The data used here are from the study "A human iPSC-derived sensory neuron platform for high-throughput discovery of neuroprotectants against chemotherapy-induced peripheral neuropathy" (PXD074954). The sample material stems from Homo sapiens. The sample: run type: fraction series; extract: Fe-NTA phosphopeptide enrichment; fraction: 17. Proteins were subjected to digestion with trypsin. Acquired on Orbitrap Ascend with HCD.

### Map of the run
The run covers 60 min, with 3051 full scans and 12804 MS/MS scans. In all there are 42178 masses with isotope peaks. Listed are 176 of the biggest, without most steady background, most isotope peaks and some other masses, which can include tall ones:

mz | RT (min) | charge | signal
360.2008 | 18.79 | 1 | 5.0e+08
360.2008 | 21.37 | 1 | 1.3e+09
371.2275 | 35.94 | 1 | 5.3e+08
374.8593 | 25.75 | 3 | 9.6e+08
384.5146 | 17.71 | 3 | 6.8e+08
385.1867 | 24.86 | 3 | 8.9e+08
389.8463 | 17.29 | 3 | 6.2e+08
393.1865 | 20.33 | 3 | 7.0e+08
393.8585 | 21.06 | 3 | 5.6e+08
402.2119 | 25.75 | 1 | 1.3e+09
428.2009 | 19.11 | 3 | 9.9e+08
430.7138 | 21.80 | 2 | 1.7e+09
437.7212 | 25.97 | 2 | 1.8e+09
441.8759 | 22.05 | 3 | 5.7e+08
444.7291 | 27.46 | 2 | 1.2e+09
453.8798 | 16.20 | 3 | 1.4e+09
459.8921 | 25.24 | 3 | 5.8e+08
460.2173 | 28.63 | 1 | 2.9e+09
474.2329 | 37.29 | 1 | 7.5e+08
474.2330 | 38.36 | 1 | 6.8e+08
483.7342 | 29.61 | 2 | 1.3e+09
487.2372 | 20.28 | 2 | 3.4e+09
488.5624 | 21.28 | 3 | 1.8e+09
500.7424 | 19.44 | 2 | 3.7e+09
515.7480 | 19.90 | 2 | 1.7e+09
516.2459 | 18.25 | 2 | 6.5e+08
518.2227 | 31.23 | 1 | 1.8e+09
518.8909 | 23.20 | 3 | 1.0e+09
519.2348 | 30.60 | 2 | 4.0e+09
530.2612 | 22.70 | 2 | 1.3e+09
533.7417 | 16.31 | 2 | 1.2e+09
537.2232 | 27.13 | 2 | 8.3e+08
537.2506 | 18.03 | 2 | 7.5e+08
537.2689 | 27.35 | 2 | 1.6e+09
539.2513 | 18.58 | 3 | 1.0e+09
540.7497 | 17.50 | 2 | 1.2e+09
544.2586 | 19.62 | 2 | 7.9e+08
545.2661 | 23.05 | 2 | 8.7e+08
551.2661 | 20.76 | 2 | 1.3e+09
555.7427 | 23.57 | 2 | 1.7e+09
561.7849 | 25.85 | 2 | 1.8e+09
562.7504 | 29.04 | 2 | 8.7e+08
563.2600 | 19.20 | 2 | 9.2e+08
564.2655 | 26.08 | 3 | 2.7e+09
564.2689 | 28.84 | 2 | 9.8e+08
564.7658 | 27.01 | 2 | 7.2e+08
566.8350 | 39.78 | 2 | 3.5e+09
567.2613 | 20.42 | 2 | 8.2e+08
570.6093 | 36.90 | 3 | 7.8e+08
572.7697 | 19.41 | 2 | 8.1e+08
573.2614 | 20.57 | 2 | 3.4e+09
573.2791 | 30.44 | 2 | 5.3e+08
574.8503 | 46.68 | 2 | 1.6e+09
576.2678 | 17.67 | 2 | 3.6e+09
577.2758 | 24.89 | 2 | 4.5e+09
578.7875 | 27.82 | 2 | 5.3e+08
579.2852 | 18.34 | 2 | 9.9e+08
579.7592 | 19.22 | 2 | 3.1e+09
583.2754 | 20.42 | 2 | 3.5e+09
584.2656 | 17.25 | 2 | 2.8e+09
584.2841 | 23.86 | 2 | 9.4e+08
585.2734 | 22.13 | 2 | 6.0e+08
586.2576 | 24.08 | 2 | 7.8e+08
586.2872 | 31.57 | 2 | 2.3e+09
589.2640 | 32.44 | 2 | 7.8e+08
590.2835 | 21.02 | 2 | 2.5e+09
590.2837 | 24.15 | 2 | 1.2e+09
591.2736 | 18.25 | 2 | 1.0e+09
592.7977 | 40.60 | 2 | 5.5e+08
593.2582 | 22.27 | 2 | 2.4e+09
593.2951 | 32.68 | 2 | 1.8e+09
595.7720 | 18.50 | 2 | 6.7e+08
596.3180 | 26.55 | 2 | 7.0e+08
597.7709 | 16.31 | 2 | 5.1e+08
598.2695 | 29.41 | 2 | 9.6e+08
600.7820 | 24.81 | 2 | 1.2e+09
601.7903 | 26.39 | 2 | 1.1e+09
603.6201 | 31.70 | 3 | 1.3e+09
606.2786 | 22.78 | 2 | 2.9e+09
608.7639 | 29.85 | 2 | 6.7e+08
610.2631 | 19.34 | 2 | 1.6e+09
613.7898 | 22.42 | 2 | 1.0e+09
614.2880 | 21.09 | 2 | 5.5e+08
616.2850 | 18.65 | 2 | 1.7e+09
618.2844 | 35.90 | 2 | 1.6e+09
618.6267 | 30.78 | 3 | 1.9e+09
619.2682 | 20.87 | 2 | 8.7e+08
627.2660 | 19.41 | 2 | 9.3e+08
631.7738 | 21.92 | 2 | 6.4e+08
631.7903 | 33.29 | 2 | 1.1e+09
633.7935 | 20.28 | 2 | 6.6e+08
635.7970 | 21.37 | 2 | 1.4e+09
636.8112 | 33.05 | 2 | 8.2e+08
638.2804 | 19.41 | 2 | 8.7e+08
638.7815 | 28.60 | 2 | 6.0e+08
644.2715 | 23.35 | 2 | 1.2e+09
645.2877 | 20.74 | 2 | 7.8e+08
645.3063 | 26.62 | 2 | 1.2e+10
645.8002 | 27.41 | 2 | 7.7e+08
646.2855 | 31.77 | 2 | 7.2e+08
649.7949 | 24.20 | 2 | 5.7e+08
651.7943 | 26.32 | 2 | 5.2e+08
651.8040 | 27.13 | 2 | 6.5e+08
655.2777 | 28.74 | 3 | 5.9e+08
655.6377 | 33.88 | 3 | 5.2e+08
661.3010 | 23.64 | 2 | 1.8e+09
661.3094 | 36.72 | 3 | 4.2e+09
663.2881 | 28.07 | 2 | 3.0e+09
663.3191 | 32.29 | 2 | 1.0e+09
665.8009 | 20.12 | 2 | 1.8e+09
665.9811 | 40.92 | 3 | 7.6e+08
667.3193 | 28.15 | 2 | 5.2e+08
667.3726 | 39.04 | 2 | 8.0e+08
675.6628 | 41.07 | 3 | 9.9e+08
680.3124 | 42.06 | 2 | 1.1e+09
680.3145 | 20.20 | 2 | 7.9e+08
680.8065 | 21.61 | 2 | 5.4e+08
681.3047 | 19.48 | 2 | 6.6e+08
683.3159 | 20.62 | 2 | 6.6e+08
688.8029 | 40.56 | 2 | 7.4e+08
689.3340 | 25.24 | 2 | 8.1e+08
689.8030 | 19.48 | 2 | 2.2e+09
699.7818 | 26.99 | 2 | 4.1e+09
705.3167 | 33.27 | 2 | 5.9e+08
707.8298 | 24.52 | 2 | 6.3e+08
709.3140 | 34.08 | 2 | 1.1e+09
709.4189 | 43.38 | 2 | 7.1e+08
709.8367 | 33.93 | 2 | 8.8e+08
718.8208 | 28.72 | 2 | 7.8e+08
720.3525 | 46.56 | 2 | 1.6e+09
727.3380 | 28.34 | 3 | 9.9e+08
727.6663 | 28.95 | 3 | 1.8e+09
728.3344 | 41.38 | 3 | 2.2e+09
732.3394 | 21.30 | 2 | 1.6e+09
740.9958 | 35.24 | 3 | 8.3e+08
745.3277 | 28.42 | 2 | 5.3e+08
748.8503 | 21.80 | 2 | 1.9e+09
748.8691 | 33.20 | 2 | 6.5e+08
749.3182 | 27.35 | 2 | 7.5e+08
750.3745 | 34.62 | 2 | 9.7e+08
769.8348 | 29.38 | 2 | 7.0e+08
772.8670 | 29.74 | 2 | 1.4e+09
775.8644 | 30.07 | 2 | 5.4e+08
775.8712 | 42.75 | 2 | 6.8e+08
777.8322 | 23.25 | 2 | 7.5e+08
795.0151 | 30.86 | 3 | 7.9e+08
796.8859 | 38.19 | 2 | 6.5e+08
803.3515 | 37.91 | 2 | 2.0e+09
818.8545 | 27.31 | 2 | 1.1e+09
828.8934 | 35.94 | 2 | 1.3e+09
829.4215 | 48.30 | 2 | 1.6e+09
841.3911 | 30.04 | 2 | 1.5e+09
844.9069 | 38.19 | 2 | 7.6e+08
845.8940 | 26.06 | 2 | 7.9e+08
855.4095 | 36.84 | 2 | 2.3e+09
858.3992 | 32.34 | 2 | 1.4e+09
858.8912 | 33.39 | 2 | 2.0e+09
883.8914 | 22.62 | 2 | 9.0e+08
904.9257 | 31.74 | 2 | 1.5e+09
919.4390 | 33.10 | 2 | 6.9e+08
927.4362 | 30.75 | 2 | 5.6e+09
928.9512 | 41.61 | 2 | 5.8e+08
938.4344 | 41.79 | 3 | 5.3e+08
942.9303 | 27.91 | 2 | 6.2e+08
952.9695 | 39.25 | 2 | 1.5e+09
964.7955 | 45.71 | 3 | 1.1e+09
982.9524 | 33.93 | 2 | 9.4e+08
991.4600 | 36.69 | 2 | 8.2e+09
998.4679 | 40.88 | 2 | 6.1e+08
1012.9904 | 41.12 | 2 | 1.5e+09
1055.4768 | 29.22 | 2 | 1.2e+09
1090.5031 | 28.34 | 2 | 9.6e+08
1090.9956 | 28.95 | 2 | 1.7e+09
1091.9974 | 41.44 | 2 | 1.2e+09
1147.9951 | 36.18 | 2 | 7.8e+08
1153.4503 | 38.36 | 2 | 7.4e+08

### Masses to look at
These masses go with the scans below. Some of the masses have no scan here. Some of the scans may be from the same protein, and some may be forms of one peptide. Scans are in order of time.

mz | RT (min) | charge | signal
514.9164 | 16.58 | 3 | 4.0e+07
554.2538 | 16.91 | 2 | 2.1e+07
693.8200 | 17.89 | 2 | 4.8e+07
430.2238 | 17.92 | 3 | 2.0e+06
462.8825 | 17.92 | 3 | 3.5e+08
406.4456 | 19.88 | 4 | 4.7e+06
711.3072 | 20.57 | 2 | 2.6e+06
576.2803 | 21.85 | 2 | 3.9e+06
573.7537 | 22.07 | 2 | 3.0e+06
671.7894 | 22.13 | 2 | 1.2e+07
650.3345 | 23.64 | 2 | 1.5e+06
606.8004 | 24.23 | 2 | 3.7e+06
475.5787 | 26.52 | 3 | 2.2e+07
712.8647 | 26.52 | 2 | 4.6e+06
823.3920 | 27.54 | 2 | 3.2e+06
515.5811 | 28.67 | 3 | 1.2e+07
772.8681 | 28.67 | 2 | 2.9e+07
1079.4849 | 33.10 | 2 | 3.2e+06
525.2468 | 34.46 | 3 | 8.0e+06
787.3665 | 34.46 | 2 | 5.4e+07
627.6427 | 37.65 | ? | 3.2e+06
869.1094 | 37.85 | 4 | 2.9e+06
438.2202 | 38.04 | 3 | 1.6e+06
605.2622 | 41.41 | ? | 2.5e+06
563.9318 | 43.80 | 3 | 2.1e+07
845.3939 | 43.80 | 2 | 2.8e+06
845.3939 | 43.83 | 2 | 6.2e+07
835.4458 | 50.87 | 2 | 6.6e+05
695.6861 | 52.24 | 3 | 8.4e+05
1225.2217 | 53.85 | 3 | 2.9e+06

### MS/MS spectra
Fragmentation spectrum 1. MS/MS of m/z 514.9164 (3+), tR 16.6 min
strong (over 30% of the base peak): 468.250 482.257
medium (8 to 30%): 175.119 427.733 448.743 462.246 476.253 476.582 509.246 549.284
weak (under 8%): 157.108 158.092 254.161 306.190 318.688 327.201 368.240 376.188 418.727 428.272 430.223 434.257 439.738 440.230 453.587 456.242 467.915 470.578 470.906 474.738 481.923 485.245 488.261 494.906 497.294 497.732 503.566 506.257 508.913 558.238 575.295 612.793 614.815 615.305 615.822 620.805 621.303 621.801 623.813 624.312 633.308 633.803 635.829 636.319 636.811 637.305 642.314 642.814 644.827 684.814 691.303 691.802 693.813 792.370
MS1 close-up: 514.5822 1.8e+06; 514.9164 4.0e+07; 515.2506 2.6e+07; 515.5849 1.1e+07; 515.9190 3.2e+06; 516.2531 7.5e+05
Best candidate: (tmtpro)-EDQDRS(ph)PRR [near certain, 99%]
From: Germinal-center associated nuclear protein (MCM3AP, O60318)
Peak annotations: y1-H2O = 157.11, y1-NH3 = 158.09, y1 = 175.12, internal PR = 254.16, y5-H3PO4^2+ = 327.20, y5^2+ = 376.19, y3 = 428.27, b1 = 434.26, y7-H3PO4^2+ = 448.74, b5^2+ = 474.74, p-H3PO4^3+ = 482.26, y4-H3PO4 = 497.29, y7^2+ = 497.73, y8-H3PO4^2+ = 506.26, p-H2O^3+ = 508.91, b2 = 549.28, b6^2+ = 558.24, b8-H3PO4^2+ = 635.83, b8^2+ = 684.81, b4 = 792.37

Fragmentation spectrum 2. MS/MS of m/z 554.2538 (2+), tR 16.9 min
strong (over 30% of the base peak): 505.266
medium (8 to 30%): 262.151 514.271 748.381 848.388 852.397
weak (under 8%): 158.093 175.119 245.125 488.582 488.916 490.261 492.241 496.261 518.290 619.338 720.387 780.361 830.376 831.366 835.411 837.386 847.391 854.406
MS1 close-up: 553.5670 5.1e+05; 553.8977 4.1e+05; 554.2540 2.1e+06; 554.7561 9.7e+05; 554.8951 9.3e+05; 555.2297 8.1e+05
Best candidate: (tmtpro)-S(ph)GSTESR [toss-up, 50%]; else (tmtpro)-SGS(ph)TESR [toss-up, 45%]
The doubt is over which residue is modified.
From: Echinoderm microtubule-associated protein-like 3 (EML3, Q32P44)
Peak annotations (best match): y1-NH3 = 158.09, y1 = 175.12, y2-NH3 = 245.13, y2 = 262.15, y4 = 492.24, p-H3PO4^2+ = 505.27, b3-H3PO4 = 518.29, b4-H3PO4 = 619.34, b5-H3PO4 = 748.38, b6-H3PO4 = 835.41

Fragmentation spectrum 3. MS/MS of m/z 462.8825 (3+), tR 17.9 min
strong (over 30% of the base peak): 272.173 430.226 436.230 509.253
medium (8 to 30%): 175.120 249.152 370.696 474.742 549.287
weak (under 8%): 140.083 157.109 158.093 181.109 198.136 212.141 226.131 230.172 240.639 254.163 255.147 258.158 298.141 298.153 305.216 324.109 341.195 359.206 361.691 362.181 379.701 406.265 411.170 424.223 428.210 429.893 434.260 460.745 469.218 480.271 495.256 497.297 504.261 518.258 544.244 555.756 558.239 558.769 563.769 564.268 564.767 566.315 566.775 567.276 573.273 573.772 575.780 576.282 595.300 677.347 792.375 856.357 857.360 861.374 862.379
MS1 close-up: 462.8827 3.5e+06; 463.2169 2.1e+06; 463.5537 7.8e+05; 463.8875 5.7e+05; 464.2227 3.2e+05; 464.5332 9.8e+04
Relative to scan 1, the neutral mass is about 156.10 Da lighter. Shared peaks include that scan's b1, b2, b4, b5^2+, b6^2+ and y1. Moved by the same mass, divided by the ion's charge: scan 1's y3 to 272.17 (y2 here), y5^2+ to 298.14 (y4^2+ here).
Best candidate: (tmtpro)-EDQDRS(ph)PR [near certain, 99%]
From: Germinal-center associated nuclear protein (MCM3AP, O60318)
Peak annotations: y1-H2O = 157.11, y1-NH3 = 158.09, y1 = 175.12, y4-H3PO4^2+ = 249.15, y2-H2O = 254.16, y2-NH3 = 255.15, y2 = 272.17, y4^2+ = 298.14, cleaved tag = 305.22, internal RS(ph) = 324.11, y3-H3PO4 = 341.20, y6-H3PO4^2+ = 370.70, a1 = 406.27, y6-NH3^2+ = 411.17, y7-H3PO4^2+ = 428.21, p-H3PO4^3+ = 430.23, b1 = 434.26, b5^2+ = 474.74, y4-H3PO4 = 497.30, b6-H3PO4^2+ = 509.25, b2 = 549.29, b6^2+ = 558.24, b3 = 677.35, b4 = 792.38

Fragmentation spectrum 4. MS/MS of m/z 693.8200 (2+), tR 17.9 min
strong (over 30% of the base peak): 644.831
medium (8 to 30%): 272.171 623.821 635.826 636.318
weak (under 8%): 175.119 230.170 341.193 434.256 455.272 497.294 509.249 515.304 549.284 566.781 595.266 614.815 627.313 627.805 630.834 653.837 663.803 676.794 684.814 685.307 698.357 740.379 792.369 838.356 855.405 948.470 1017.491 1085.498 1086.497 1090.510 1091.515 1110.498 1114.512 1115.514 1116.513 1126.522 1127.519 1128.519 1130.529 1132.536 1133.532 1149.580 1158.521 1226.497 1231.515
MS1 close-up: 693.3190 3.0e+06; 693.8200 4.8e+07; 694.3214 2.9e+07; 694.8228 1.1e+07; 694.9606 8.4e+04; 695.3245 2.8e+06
Same neutral mass as scan 3, in a different charge state and at about the same time. The peaks in common include scan 3's b1, b2, b4, y1 and y2.
Best candidate: (tmtpro)-EDQDRS(ph)PR [near certain, 99%]
From: Germinal-center associated nuclear protein (MCM3AP, O60318)
Peak annotations: y1 = 175.12, y2 = 272.17, y3-H3PO4 = 341.19, b1 = 434.26, y4-H3PO4 = 497.29, b6-H3PO4^2+ = 509.25, b2 = 549.28, y4 = 595.27, p-H3PO4^2+ = 644.83, p-H2O^2+ = 684.81, p-NH3^2+ = 685.31, y6-H3PO4 = 740.38, b4 = 792.37, y6 = 838.36, y7-H3PO4 = 855.41, b5 = 948.47, b6-H3PO4 = 1017.49

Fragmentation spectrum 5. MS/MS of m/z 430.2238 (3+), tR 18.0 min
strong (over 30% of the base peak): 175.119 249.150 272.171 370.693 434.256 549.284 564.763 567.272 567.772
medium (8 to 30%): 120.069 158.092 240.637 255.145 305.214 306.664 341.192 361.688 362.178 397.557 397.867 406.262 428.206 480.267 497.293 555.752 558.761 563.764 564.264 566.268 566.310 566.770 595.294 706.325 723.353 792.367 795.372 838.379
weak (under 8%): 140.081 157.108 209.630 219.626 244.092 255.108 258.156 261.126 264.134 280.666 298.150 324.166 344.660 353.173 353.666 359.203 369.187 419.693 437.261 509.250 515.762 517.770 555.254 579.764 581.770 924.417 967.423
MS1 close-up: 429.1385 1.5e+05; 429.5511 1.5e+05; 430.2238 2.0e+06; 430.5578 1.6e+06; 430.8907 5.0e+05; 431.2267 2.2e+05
Compared with scan 4, the neutral mass is about 97.98 Da lighter. Shared peaks include that scan's b1, b2, b4, y1 and y2. Shifted by that mass: that scan's y4 to 497.29.
Best candidate: (tmtpro)-EDQDRS(-h2o)PR [very likely, 90%]
From: Germinal-center associated nuclear protein (MCM3AP, O60318)
Peak annotations: y1-H2O = 157.11, y1-NH3 = 158.09, y1 = 175.12, y4-NH3^2+ = 240.64, internal DQ = 244.09, y4^2+ = 249.15, y2-NH3 = 255.15, y2 = 272.17, y5-NH3^2+ = 298.15, cleaved tag = 305.21, y5^2+ = 306.66, y3-NH3 = 324.17, y3 = 341.19, y6-H2O^2+ = 361.69, y6-NH3^2+ = 362.18, y6^2+ = 370.69, a1 = 406.26, y7-NH3^2+ = 419.69, y7^2+ = 428.21, b1 = 434.26, y4-NH3 = 480.27, y4 = 497.29, b6^2+ = 509.25, b2 = 549.28, y5-NH3 = 595.29, y6-NH3 = 723.35, b4 = 792.37, y7-NH3 = 838.38

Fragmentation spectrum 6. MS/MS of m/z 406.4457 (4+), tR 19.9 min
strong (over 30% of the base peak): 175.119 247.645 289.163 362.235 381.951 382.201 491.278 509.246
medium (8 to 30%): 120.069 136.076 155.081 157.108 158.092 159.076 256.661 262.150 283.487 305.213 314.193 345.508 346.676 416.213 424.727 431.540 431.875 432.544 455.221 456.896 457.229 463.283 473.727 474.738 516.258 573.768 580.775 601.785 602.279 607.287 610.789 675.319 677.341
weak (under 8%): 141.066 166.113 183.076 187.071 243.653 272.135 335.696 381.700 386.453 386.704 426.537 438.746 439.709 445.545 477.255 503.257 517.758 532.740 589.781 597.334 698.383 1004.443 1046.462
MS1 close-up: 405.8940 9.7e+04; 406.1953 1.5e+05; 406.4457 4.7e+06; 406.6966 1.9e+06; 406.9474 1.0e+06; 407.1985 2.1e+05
Best candidate: (tmtpro)-GEADRDT(ph)YRR [near certain, 99%]
From: Small ribosomal subunit protein eS10 (RPS10, P46783)
Peak annotations: immonium Y = 136.08, y1-H2O = 157.11, y1-NH3 = 158.09, internal AD-CO = 159.08, y2^2+ = 166.11, y1 = 175.12, internal AD = 187.07, y3^2+ = 247.65, internal DR = 272.14, y4-H3PO4^2+ = 289.16, cleaved tag = 305.21, y2-NH3 = 314.19, y5-H3PO4^2+ = 346.68, b1 = 362.24, p-H3PO4^4+ = 381.95, p-H3PO4^4+ isotope = 382.20, y6-H3PO4^2+ = 424.73, a2 = 463.28, b6^2+ = 474.74, y3-NH3 = 477.26, b2 = 491.28, b7-H3PO4^2+ = 516.26, y8-H3PO4^2+ = 517.76, b4 = 677.34

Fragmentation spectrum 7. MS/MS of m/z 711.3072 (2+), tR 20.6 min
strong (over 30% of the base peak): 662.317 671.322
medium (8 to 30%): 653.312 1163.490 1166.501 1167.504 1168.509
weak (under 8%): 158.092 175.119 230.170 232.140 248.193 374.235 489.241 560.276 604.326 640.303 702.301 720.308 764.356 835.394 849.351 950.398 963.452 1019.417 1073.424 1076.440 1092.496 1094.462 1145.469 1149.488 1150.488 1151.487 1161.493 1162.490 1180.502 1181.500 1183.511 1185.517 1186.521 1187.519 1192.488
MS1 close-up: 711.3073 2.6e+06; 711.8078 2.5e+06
Best candidate: (tmtpro)-S(ph)TEC(cam)AQEGR [near certain, 99%]
From: Germinal-center associated nuclear protein (MCM3AP, O60318)
Peak annotations: y1-NH3 = 158.09, y1 = 175.12, y2 = 232.14, y4 = 489.24, y5 = 560.28, b3-H3PO4 = 604.33, p-H3PO4^2+ = 662.32, b3 = 702.30, y6 = 720.31, b4-H3PO4 = 764.36, b5-H3PO4 = 835.39, y7 = 849.35, y8 = 950.40, b6-H3PO4 = 963.45, b7-H3PO4 = 1092.50

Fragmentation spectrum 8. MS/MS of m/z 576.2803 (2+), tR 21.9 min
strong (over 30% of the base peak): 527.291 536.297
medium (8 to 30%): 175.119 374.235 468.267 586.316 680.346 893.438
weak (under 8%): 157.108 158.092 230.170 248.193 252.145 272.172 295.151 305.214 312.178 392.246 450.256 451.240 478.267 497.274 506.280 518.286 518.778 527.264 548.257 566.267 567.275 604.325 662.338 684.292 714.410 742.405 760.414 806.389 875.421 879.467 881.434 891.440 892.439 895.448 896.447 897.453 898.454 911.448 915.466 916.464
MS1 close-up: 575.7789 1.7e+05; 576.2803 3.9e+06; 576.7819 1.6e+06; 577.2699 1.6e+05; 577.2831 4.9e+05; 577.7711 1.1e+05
Best candidate: (tmtpro)-S(ph)PDGVHR [near certain, 99%]
From: Histone-lysine N-methyltransferase 2B (KMT2B, Q9UMN6)
Peak annotations: y1-H2O = 157.11, y1-NH3 = 158.09, y1 = 175.12, y2-NH3 = 295.15, cleaved tag = 305.21, y2 = 312.18, y4-H2O = 450.26, y4-NH3 = 451.24, y4 = 468.27, p-H3PO4^2+ = 527.29, y5-NH3 = 566.27, p-H2O^2+ = 567.28, b3-H3PO4 = 586.32, y6-H2O = 662.34, y6 = 680.35, b3 = 684.29, b5-H3PO4 = 742.41, b6-H3PO4 = 879.47

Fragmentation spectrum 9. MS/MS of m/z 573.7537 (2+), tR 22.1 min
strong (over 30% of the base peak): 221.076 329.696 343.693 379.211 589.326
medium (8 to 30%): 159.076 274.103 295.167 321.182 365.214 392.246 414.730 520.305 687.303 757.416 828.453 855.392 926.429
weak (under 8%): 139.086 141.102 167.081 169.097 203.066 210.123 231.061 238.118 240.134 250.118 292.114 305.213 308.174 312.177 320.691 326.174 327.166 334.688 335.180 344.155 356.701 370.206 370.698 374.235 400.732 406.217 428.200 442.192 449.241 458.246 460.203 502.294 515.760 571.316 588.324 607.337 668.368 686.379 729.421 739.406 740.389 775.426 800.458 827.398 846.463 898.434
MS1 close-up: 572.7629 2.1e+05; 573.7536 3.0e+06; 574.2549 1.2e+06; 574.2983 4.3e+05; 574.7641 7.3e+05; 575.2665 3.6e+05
Best candidate: (tmtpro)-SQS(ph)PAASD [near certain, 99%]
From: BAG family molecular chaperone regulator 3 (BAG3, O95817)
Peak annotations: internal PA-CO = 141.10, internal AS = 159.08, internal PA = 169.10, y2-H2O = 203.07, y2 = 221.08, internal PAA = 240.13, y3-H2O = 274.10, y3 = 292.11, cleaved tag = 305.21, internal PAAS = 327.17, b1 = 392.25, y5-H2O = 442.19, y5 = 460.20, b2-H2O = 502.29, b2 = 520.31, b3-H3PO4 = 589.33, b4-H3PO4 = 686.38, b3 = 687.30, b5-H3PO4 = 757.42, a5 = 827.40, b6-H3PO4 = 828.45, b5 = 855.39, a6 = 898.43, b6 = 926.43

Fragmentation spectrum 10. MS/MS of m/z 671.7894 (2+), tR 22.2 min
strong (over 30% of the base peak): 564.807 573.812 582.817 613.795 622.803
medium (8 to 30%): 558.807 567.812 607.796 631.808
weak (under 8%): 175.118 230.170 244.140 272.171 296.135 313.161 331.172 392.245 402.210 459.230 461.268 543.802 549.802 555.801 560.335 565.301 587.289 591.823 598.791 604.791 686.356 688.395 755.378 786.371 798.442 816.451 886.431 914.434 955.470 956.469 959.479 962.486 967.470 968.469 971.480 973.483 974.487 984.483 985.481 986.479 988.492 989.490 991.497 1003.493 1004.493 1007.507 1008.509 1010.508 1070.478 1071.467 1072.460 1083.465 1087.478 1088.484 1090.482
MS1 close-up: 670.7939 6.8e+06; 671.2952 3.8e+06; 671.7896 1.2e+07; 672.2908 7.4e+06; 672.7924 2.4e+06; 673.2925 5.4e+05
Best candidate: (tmtpro)-SS(ph)VQGASS(ph)R [likely, 80%]; else (tmtpro)-SS(ph)VQGAS(ph)SR [long shot, 15%]
The doubt is over which residue is modified.
From: BAG family molecular chaperone regulator 3 (BAG3, O95817)
Peak annotations (best match): y1 = 175.12, y2-H3PO4 = 244.14, y3-H3PO4 = 331.17, b1 = 392.25, y4-H3PO4 = 402.21, y5-H3PO4 = 459.23, b2-H3PO4 = 461.27, b3-H3PO4 = 560.34, y6-H3PO4 = 587.29, p-H3PO4^2+ = 622.80, y7-H3PO4 = 686.36, b4-H3PO4 = 688.40, b4 = 786.37, b6-H3PO4 = 816.45, a6 = 886.43, b6 = 914.43, b8-H3PO4 = 1070.48

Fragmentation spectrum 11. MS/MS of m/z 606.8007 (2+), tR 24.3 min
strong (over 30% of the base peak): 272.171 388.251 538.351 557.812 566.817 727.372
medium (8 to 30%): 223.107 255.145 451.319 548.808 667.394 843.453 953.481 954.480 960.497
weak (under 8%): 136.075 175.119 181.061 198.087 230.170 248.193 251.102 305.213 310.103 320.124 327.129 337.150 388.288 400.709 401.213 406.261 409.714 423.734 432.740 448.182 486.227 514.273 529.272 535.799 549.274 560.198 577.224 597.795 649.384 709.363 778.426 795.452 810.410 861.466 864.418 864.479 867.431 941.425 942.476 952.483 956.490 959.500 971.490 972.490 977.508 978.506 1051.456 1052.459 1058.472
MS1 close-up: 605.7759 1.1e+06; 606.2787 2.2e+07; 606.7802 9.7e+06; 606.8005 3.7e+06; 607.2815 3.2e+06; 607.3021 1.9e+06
Best candidate: (tmtpro)-T(ph)PTQEPR [near certain, 99%]
From: Patatin-like phospholipase domain-containing protein 6 (PNPLA6, Q8IY17)
Peak annotations: y1 = 175.12, y2-NH3 = 255.15, y2 = 272.17, cleaved tag = 305.21, y3 = 401.21, b1 = 486.23, y4 = 529.27, p-H3PO4^2+ = 557.81, p-H2O^2+ = 597.80, y6-H2O = 709.36, y6 = 727.37, b5-H3PO4 = 843.45, b5 = 941.43

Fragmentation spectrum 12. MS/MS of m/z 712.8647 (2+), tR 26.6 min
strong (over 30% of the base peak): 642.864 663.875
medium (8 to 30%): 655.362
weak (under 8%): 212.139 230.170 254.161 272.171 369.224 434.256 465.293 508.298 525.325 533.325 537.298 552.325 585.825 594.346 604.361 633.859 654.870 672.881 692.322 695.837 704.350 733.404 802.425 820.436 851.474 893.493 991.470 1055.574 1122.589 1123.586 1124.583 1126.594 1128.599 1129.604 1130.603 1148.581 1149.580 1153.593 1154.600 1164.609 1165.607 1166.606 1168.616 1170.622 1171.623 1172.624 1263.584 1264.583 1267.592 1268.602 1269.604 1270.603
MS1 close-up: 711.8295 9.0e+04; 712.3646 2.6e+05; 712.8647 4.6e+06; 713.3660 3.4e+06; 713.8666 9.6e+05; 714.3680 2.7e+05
Best candidate: (tmtpro)-EVAES(ph)PRPR [near certain, 99%]
From: Pleckstrin homology-like domain family B member 1 (PHLDB1, Q86UU1)
Peak annotations: y2-H2O = 254.16, y2 = 272.17, b1 = 434.26, y4-NH3 = 508.30, y4 = 525.33, b2 = 533.33, y5-H3PO4 = 594.35, b3 = 604.36, p-H3PO4^2+ = 663.88, y5 = 692.32, p-NH3^2+ = 704.35, b4 = 733.40, b5-H3PO4 = 802.43, y8-H3PO4 = 893.49, y8 = 991.47, b7-H3PO4 = 1055.57

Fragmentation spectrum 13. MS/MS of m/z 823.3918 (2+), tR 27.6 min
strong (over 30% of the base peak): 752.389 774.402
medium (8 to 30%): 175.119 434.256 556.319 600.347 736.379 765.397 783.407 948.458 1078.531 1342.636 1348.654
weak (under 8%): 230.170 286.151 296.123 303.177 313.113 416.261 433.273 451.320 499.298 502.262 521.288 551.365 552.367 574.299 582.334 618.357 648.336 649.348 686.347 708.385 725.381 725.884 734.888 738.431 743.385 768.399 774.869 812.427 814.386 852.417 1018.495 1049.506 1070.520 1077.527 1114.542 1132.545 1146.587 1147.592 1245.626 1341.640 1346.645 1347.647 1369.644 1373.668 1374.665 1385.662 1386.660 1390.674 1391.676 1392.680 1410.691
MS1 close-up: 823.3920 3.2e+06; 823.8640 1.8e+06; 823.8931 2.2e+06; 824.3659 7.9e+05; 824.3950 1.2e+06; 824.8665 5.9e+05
Best candidate: (tmtpro)-ESQSPDTT(ph)IQR [near certain, 98%]
From: Transportin-1 (TNPO1, Q92973)
Peak annotations: y1 = 175.12, y2-NH3 = 286.15, y2 = 303.18, y3 = 416.26, b1 = 434.26, y4-H3PO4 = 499.30, b2 = 521.29, y5-H3PO4 = 600.35, b3 = 649.35, a4 = 708.39, b4 = 736.38, p-H3PO4^2+ = 774.40, y7-H3PO4 = 812.43, p-H2O^2+ = 814.39, b6 = 948.46, b7 = 1049.51, y10-H3PO4 = 1114.54, b8-H3PO4 = 1132.55, b9-H3PO4 = 1245.63

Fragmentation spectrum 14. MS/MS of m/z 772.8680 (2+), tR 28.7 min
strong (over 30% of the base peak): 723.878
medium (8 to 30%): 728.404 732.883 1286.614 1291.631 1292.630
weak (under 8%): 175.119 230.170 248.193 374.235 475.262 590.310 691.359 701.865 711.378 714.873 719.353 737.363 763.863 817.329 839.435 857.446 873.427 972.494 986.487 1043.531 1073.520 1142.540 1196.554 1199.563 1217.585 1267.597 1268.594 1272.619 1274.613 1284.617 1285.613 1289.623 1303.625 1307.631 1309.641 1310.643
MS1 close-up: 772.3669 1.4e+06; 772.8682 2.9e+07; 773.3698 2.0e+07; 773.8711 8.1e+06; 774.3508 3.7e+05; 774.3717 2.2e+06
Best candidate: (tmtpro)-S(ph)SEEPGVATQR [near certain, 99%]
From: Pleckstrin homology-like domain family B member 1 (PHLDB1, Q86UU1)
Peak annotations: y1 = 175.12, y4 = 475.26, b3-H3PO4 = 590.31, y7-NH3 = 711.38, b4-H3PO4 = 719.35, p-H3PO4^2+ = 723.88, y7 = 728.40, p-H2O^2+ = 763.86, b4 = 817.33, y8-H2O = 839.44, y8 = 857.45, b6-H3PO4 = 873.43, b7-H3PO4 = 972.49, y9 = 986.49, b8-H3PO4 = 1043.53, y10 = 1073.52

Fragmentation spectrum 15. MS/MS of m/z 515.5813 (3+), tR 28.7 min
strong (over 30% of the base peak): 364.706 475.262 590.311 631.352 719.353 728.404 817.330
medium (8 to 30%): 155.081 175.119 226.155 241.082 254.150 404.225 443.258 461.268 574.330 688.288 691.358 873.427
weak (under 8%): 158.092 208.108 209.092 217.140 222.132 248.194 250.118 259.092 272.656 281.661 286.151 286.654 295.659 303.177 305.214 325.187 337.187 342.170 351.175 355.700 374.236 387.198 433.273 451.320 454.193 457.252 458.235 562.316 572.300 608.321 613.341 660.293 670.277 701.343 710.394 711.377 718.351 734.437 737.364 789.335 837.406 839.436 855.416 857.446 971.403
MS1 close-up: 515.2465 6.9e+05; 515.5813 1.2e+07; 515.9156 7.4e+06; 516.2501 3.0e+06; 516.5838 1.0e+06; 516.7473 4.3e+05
Same neutral mass as scan 14, at another charge and at about the same time. The peaks in common include that scan's b4, y1, y4, y7 and y8.
Best candidate: (tmtpro)-S(ph)SEEPGVATQR [likely, 75%]; else (tmtpro)-SS(ph)EEPGVATQR [long shot, 25%]
The doubt is over which residue is modified.
From: Pleckstrin homology-like domain family B member 1 (PHLDB1, Q86UU1)
Peak annotations (best match): internal PG = 155.08, y1-NH3 = 158.09, y1 = 175.12, internal EE-H2O = 241.08, internal PGV = 254.15, internal EE = 259.09, y2-NH3 = 286.15, y2 = 303.18, cleaved tag = 305.21, internal PGVA = 325.19, y7-H2O^2+ = 355.70, y7^2+ = 364.71, y3-NH3 = 387.20, y3 = 404.23, y4-H2O = 457.25, y4-NH3 = 458.24, b2-H3PO4 = 461.27, y4 = 475.26, y5 = 574.33, b3-H3PO4 = 590.31, y6-H2O = 613.34, y6 = 631.35, a3 = 660.29, b3-H2O = 670.28, b3 = 688.29, y7-H2O = 710.39, y7-NH3 = 711.38, b4-H3PO4 = 719.35, y7 = 728.40, a4 = 789.34, b4 = 817.33, y8-H2O = 839.44, y8 = 857.45, b6-H3PO4 = 873.43, b6 = 971.40

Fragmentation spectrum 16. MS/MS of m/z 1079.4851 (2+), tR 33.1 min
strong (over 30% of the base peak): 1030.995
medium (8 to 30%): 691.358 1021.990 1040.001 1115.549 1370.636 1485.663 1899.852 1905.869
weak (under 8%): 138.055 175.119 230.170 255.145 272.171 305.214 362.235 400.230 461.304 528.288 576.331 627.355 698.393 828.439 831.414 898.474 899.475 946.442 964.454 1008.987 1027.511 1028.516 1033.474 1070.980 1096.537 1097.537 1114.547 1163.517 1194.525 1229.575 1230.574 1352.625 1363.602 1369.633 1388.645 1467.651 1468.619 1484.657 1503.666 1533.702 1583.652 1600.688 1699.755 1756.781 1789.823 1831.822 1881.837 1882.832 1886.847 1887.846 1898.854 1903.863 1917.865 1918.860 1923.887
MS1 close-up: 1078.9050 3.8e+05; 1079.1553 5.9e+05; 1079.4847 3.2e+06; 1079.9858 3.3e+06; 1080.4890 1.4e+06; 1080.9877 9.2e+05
Best candidate: (tmtpro)-GVDDGT(ph)DSEAEAVQQPR [very likely, 85%]; else (tmtpro)-GVDDGTDS(ph)EAEAVQQPR [long shot, 10%]
The doubt is over which residue is modified.
From: Histone-lysine N-methyltransferase 2B (KMT2B, Q9UMN6)
Peak annotations (best match): y1 = 175.12, y2-NH3 = 255.15, y2 = 272.17, cleaved tag = 305.21, b1 = 362.24, y3 = 400.23, b2 = 461.30, y4 = 528.29, b3 = 576.33, y5 = 627.36, b4 = 691.36, y6 = 698.39, b6-H3PO4 = 831.41, y8 = 898.47, y8 isotope = 899.48, b7-H3PO4 = 946.44, y9 = 1027.51, b8-H3PO4 = 1033.47, y10-H2O = 1096.54, y10-H2O isotope = 1097.54, y10 = 1114.55, y10 isotope = 1115.55, y11 = 1229.58, y13-H3PO4 = 1369.63, y14-H3PO4 = 1484.66

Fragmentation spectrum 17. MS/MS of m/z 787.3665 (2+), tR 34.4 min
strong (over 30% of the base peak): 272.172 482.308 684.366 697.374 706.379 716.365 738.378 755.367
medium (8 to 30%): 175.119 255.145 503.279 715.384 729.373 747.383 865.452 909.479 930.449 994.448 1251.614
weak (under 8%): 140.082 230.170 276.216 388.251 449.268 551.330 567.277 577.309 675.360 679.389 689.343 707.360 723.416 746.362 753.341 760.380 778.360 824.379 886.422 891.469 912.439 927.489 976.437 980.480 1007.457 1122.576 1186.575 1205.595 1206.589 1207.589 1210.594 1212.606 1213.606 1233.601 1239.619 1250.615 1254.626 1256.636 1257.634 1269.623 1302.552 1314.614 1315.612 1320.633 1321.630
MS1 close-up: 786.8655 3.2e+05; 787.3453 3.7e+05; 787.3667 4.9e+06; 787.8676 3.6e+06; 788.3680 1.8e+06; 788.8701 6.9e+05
Best candidate: (tmtpro)-M(ox)DGEATS(ph)PLPR [very likely, 95%]
From: Pleckstrin homology-like domain family B member 1 (PHLDB1, Q86UU1)
Peak annotations: y1 = 175.12, y2-NH3 = 255.15, y2 = 272.17, y4 = 482.31, b2-CH4SO = 503.28, y5-H3PO4 = 551.33, b2 = 567.28, b4-CH4SO = 689.34, y7-H3PO4 = 723.42, p-H3PO4^2+ = 738.38, b4 = 753.34, p-CH4SO^2+ = 755.37, b5-CH4SO = 760.38, p-H2O^2+ = 778.36, b5 = 824.38, y9-H3PO4 = 909.48, b7-H3PO4 = 994.45, y9 = 1007.46, b9 = 1302.55

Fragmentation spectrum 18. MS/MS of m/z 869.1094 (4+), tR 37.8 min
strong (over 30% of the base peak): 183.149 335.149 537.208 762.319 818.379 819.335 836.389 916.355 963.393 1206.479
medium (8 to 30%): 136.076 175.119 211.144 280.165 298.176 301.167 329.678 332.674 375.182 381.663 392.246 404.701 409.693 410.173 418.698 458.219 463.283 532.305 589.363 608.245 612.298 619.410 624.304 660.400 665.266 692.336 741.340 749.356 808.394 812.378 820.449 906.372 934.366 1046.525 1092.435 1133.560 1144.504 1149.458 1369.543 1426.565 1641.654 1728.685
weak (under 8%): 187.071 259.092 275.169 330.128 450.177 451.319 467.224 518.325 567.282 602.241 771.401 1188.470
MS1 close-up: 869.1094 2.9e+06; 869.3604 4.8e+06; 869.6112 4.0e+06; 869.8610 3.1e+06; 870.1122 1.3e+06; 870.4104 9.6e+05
Best candidate: (tmtpro)-SAS(ph)C(cam)GSPLSGGAEEASGGTGYGGEGSGPGASDC(cam)R [near certain, 99%]
From: Ral guanine nucleotide dissociation stimulator-like 2 (RGL2, O15211)
Peak annotations: immonium Y = 136.08, y1 = 175.12, internal PL-CO = 183.15, internal GE = 187.07, internal PL = 211.14, internal EE = 259.09, internal SPL-H2O = 280.17, internal SPL = 298.18, internal AEE = 330.13, y2 = 335.15, y7^2+ = 381.66, b1 = 392.25, y8^2+ = 410.17, y3 = 450.18, b2 = 463.28, b3-H3PO4 = 532.31, y4 = 537.21, y5 = 608.25, y6 = 665.27, b4-H3PO4 = 692.34, b5-H3PO4 = 749.36, y7 = 762.32, y8 = 819.34, b6-H3PO4 = 836.39, y9 = 906.37, b6-H2O = 916.36, b6 = 934.37, y10 = 963.39, b8-H3PO4 = 1046.53, y11 = 1092.44, b9-H3PO4 = 1133.56, b8 = 1144.50, y12 = 1149.46, y13-H2O = 1188.47, y13 = 1206.48, y14 = 1369.54, y15 = 1426.57, y18 = 1641.65, y19 = 1728.69

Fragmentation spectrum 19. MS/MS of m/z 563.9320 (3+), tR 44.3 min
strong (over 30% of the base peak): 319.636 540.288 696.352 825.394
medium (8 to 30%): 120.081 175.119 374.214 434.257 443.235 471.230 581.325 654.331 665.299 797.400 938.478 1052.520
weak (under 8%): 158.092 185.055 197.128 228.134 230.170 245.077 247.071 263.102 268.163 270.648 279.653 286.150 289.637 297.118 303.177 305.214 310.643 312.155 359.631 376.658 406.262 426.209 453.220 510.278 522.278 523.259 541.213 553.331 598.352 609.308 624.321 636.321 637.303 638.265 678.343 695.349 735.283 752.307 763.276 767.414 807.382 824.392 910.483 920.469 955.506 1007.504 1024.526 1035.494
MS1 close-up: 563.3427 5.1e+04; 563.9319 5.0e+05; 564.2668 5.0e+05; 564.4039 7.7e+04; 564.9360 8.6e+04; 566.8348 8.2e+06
Best candidate: (tmtpro)-EFDELNPS(ph)AQR [near certain, 99%]
From: Sarcoplasmic/endoplasmic reticulum calcium ATPase 2 (ATP2A2, P16615)
Peak annotations: immonium F = 120.08, y1-NH3 = 158.09, y1 = 175.12, internal LN = 228.13, internal DE = 245.08, internal FD = 263.10, y5-H3PO4^2+ = 270.65, y2-NH3 = 286.15, y2 = 303.18, cleaved tag = 305.21, y5^2+ = 319.64, y3 = 374.21, y6^2+ = 376.66, a1 = 406.26, b1 = 434.26, y4-H3PO4 = 443.24, y5-H3PO4 = 540.29, y4 = 541.21, a2 = 553.33, b2 = 581.33, y5 = 638.27, y6-H3PO4 = 654.33, b3-H2O = 678.34, b3 = 696.35, y6-NH3 = 735.28, y6 = 752.31, y7-H3PO4 = 767.41, a4 = 797.40, b4-H2O = 807.38, b4 = 825.39, a5 = 910.48, b5-H2O = 920.47, b5 = 938.48, a6 = 1024.53, b6-NH3 = 1035.49, b6 = 1052.52

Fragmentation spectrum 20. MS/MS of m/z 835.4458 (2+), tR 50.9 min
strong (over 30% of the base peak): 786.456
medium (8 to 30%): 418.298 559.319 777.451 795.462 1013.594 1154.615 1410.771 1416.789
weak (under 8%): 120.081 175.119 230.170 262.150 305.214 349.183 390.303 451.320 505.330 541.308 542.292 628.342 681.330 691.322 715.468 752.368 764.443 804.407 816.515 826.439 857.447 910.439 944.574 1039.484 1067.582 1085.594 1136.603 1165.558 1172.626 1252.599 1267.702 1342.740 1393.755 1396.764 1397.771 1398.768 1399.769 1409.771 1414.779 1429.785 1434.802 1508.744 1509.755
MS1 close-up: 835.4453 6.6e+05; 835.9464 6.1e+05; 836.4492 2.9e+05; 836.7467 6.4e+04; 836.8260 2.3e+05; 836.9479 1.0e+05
Best candidate: (tmtpro)-LSPLTQS(ph)PLSSR [near certain, 99%]
From: Protein turtle homolog B (IGSF9B, Q9UPX0)
Peak annotations: y1 = 175.12, y2 = 262.15, cleaved tag = 305.21, y3 = 349.18, a1 = 390.30, b1 = 418.30, b2 = 505.33, y5-H2O = 541.31, y5-NH3 = 542.29, y5 = 559.32, y6-H3PO4 = 628.34, b4 = 715.47, p-H3PO4^2+ = 786.46, b5 = 816.52, p-H2O^2+ = 826.44, y8-H3PO4 = 857.45, b6 = 944.57, b7-H3PO4 = 1013.59, y10-H3PO4 = 1067.58, y11-H3PO4 = 1154.62, y10 = 1165.56, y11 = 1252.60

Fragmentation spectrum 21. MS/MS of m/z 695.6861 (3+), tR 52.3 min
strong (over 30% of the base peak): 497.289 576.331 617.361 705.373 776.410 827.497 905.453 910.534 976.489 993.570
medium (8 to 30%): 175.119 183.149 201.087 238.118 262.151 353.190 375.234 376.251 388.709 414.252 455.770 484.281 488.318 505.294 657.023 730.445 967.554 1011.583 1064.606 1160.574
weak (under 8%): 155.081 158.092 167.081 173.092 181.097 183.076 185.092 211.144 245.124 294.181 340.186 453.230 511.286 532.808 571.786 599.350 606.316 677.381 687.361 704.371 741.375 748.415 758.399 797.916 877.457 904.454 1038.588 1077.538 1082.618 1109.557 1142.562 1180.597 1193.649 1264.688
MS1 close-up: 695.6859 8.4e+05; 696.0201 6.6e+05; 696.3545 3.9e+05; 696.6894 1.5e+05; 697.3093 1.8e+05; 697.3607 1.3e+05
Best candidate: (tmtpro)-AEAEAEATT(ph)PIELISR [near certain, 99%]
From: Protein turtle homolog B (IGSF9B, Q9UPX0)
Peak annotations: internal AT-H2O = 155.08, y1-NH3 = 158.09, internal AT = 173.09, y1 = 175.12, internal EA-H2O = 183.08, internal PI-CO = 183.15, internal EA = 201.09, internal PI = 211.14, y2-NH3 = 245.12, y2 = 262.15, internal PIE = 340.19, y3 = 375.23, b1 = 376.25, y7^2+ = 414.25, y8-H3PO4^2+ = 455.77, y4 = 488.32, b2 = 505.29, b3 = 576.33, y5-H2O = 599.35, y5 = 617.36, a4 = 677.38, b4-H2O = 687.36, b4 = 705.37, y6 = 730.45, a5 = 748.42, b5-H2O = 758.40, b5 = 776.41, y7 = 827.50, a6 = 877.46, b6 = 905.45, y8-H3PO4 = 910.53, b7 = 976.49, y9-H3PO4 = 1011.58, b8 = 1077.54, y10-H3PO4 = 1082.62, y9 = 1109.56, b9-H3PO4 = 1160.57, y10 = 1180.60

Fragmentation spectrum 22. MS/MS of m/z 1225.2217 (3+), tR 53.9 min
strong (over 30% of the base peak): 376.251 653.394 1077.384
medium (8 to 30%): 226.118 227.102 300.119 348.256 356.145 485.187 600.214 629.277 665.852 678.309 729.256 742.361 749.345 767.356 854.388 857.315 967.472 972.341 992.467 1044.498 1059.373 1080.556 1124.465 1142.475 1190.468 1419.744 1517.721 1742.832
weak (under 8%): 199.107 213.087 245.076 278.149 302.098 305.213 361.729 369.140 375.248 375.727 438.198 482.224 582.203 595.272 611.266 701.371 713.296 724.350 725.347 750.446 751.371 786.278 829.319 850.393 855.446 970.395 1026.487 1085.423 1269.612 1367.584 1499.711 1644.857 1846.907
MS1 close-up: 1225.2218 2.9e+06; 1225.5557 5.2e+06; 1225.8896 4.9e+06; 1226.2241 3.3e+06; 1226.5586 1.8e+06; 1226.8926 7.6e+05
Best candidate: (tmtpro)-APPT(ph)PPPSTDTAPQPDSSLEILPEEEDEGADS [toss-up, 60%]
From: TBC1 domain family member 17 (TBC1D17, Q9HA65), if the peptide is right
Peak annotations: internal PE-CO = 199.11, internal PD = 213.09, internal PQ = 226.12, internal PE = 227.10, internal ED = 245.08, internal PDS = 300.12, internal DEG = 302.10, cleaved tag = 305.21, a1 = 348.26, internal PEE = 356.15, b1 = 376.25, internal PQPD = 438.20, internal PEEE = 485.19, internal PPPSTD = 595.27, internal PEEED = 600.21, internal PDSSLE = 629.28, b4-H3PO4 = 653.39, internal PEEEDE = 729.26, b5-H3PO4 = 750.45, b4 = 751.37, y10-H2O = 1059.37, y10 = 1077.38, y11 = 1190.47, b12-H3PO4 = 1419.74, b12-H2O = 1499.71, b12 = 1517.72, b14-H3PO4 = 1644.86, b14 = 1742.83

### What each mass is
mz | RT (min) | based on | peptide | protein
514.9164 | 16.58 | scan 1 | (tmtpro)-EDQDRS(ph)PRR | MCM3AP
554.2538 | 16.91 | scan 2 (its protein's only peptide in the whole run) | (tmtpro)-S(ph)GSTESR (site uncertain) | EML3 (rests on one peptide)
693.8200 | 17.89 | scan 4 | (tmtpro)-EDQDRS(ph)PR | MCM3AP
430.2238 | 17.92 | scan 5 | (tmtpro)-EDQDRS(-h2o)PR | MCM3AP
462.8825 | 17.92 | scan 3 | (tmtpro)-EDQDRS(ph)PR | MCM3AP
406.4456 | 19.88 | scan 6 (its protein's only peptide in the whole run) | (tmtpro)-GEADRDT(ph)YRR | RPS10 (rests on one peptide)
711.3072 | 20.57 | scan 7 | (tmtpro)-S(ph)TEC(cam)AQEGR | MCM3AP
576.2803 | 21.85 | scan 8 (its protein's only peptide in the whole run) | (tmtpro)-S(ph)PDGVHR | KMT2B (rests on one peptide)
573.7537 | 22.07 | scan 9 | (tmtpro)-SQS(ph)PAASD | BAG3
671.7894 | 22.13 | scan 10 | (tmtpro)-SS(ph)VQGASS(ph)R (site uncertain) | BAG3
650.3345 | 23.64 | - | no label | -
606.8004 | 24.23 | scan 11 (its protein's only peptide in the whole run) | (tmtpro)-T(ph)PTQEPR | PNPLA6 (rests on one peptide)
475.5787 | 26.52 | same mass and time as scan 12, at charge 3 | (tmtpro)-EVAES(ph)PRPR | PHLDB1
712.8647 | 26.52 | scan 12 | (tmtpro)-EVAES(ph)PRPR | PHLDB1
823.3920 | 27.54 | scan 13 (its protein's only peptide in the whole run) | (tmtpro)-ESQSPDTT(ph)IQR | TNPO1 (rests on one peptide)
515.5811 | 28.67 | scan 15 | (tmtpro)-S(ph)SEEPGVATQR (site uncertain) | PHLDB1
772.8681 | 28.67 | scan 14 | (tmtpro)-S(ph)SEEPGVATQR | PHLDB1
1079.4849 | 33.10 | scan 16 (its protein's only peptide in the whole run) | (tmtpro)-GVDDGT(ph)DSEAEAVQQPR (site uncertain) | KMT2B (rests on one peptide)
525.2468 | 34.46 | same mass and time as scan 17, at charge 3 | (tmtpro)-M(ox)DGEATS(ph)PLPR | PHLDB1
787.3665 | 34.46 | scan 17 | (tmtpro)-M(ox)DGEATS(ph)PLPR | PHLDB1
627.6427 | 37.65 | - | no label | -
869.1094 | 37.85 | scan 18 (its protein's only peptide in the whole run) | (tmtpro)-SAS(ph)C(cam)GSPLSGGAEEASGGTGYGGEGSGPGASDC(cam)R | RGL2 (rests on one peptide)
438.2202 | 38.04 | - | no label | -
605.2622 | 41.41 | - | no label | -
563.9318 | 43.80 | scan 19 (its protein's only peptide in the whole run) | (tmtpro)-EFDELNPS(ph)AQR | ATP2A2 (rests on one peptide)
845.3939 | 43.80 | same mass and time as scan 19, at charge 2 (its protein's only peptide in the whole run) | (tmtpro)-EFDELNPS(ph)AQR | ATP2A2 (rests on one peptide)
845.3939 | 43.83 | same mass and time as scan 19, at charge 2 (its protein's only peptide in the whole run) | (tmtpro)-EFDELNPS(ph)AQR | ATP2A2 (rests on one peptide)
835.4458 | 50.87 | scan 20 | (tmtpro)-LSPLTQS(ph)PLSSR | IGSF9B
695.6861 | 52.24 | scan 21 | (tmtpro)-AEAEAEATT(ph)PIELISR | IGSF9B
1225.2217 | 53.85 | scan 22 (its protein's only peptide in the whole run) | (tmtpro)-APPT(ph)PPPSTDTAPQPDSSLEILPEEEDEGADS (uncertain) | TBC1D17, if the peptide is right (rests on one peptide)

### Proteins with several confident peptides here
- Scans 1, 3, 4, 5 and 7: 3 peptides of Germinal-center associated nuclear protein (MCM3AP, O60318). These scans cover residues 295-303 and 1836-1844 of its 1980 residues.
- Scans 8 and 16: 2 peptides of Histone-lysine N-methyltransferase 2B (KMT2B, Q9UMN6). These scans cover residues 1164-1170 and 2063-2079 of its 2715 residues.
- Scans 9 and 10: 2 peptides of BAG family molecular chaperone regulator 3 (BAG3, O95817). These scans cover residues 171-178 and 268-276 of its 575 residues.
- Scans 12, 14, 15 and 17: 3 peptides of Pleckstrin homology-like domain family B member 1 (PHLDB1, Q86UU1). These scans cover residues 485-493, 664-674 and 965-975 of its 1377 residues.
- Scans 20 and 21: 2 peptides of Protein turtle homolog B (IGSF9B, Q9UPX0). These scans cover residues 837-852 and 1201-1212 of its 1349 residues.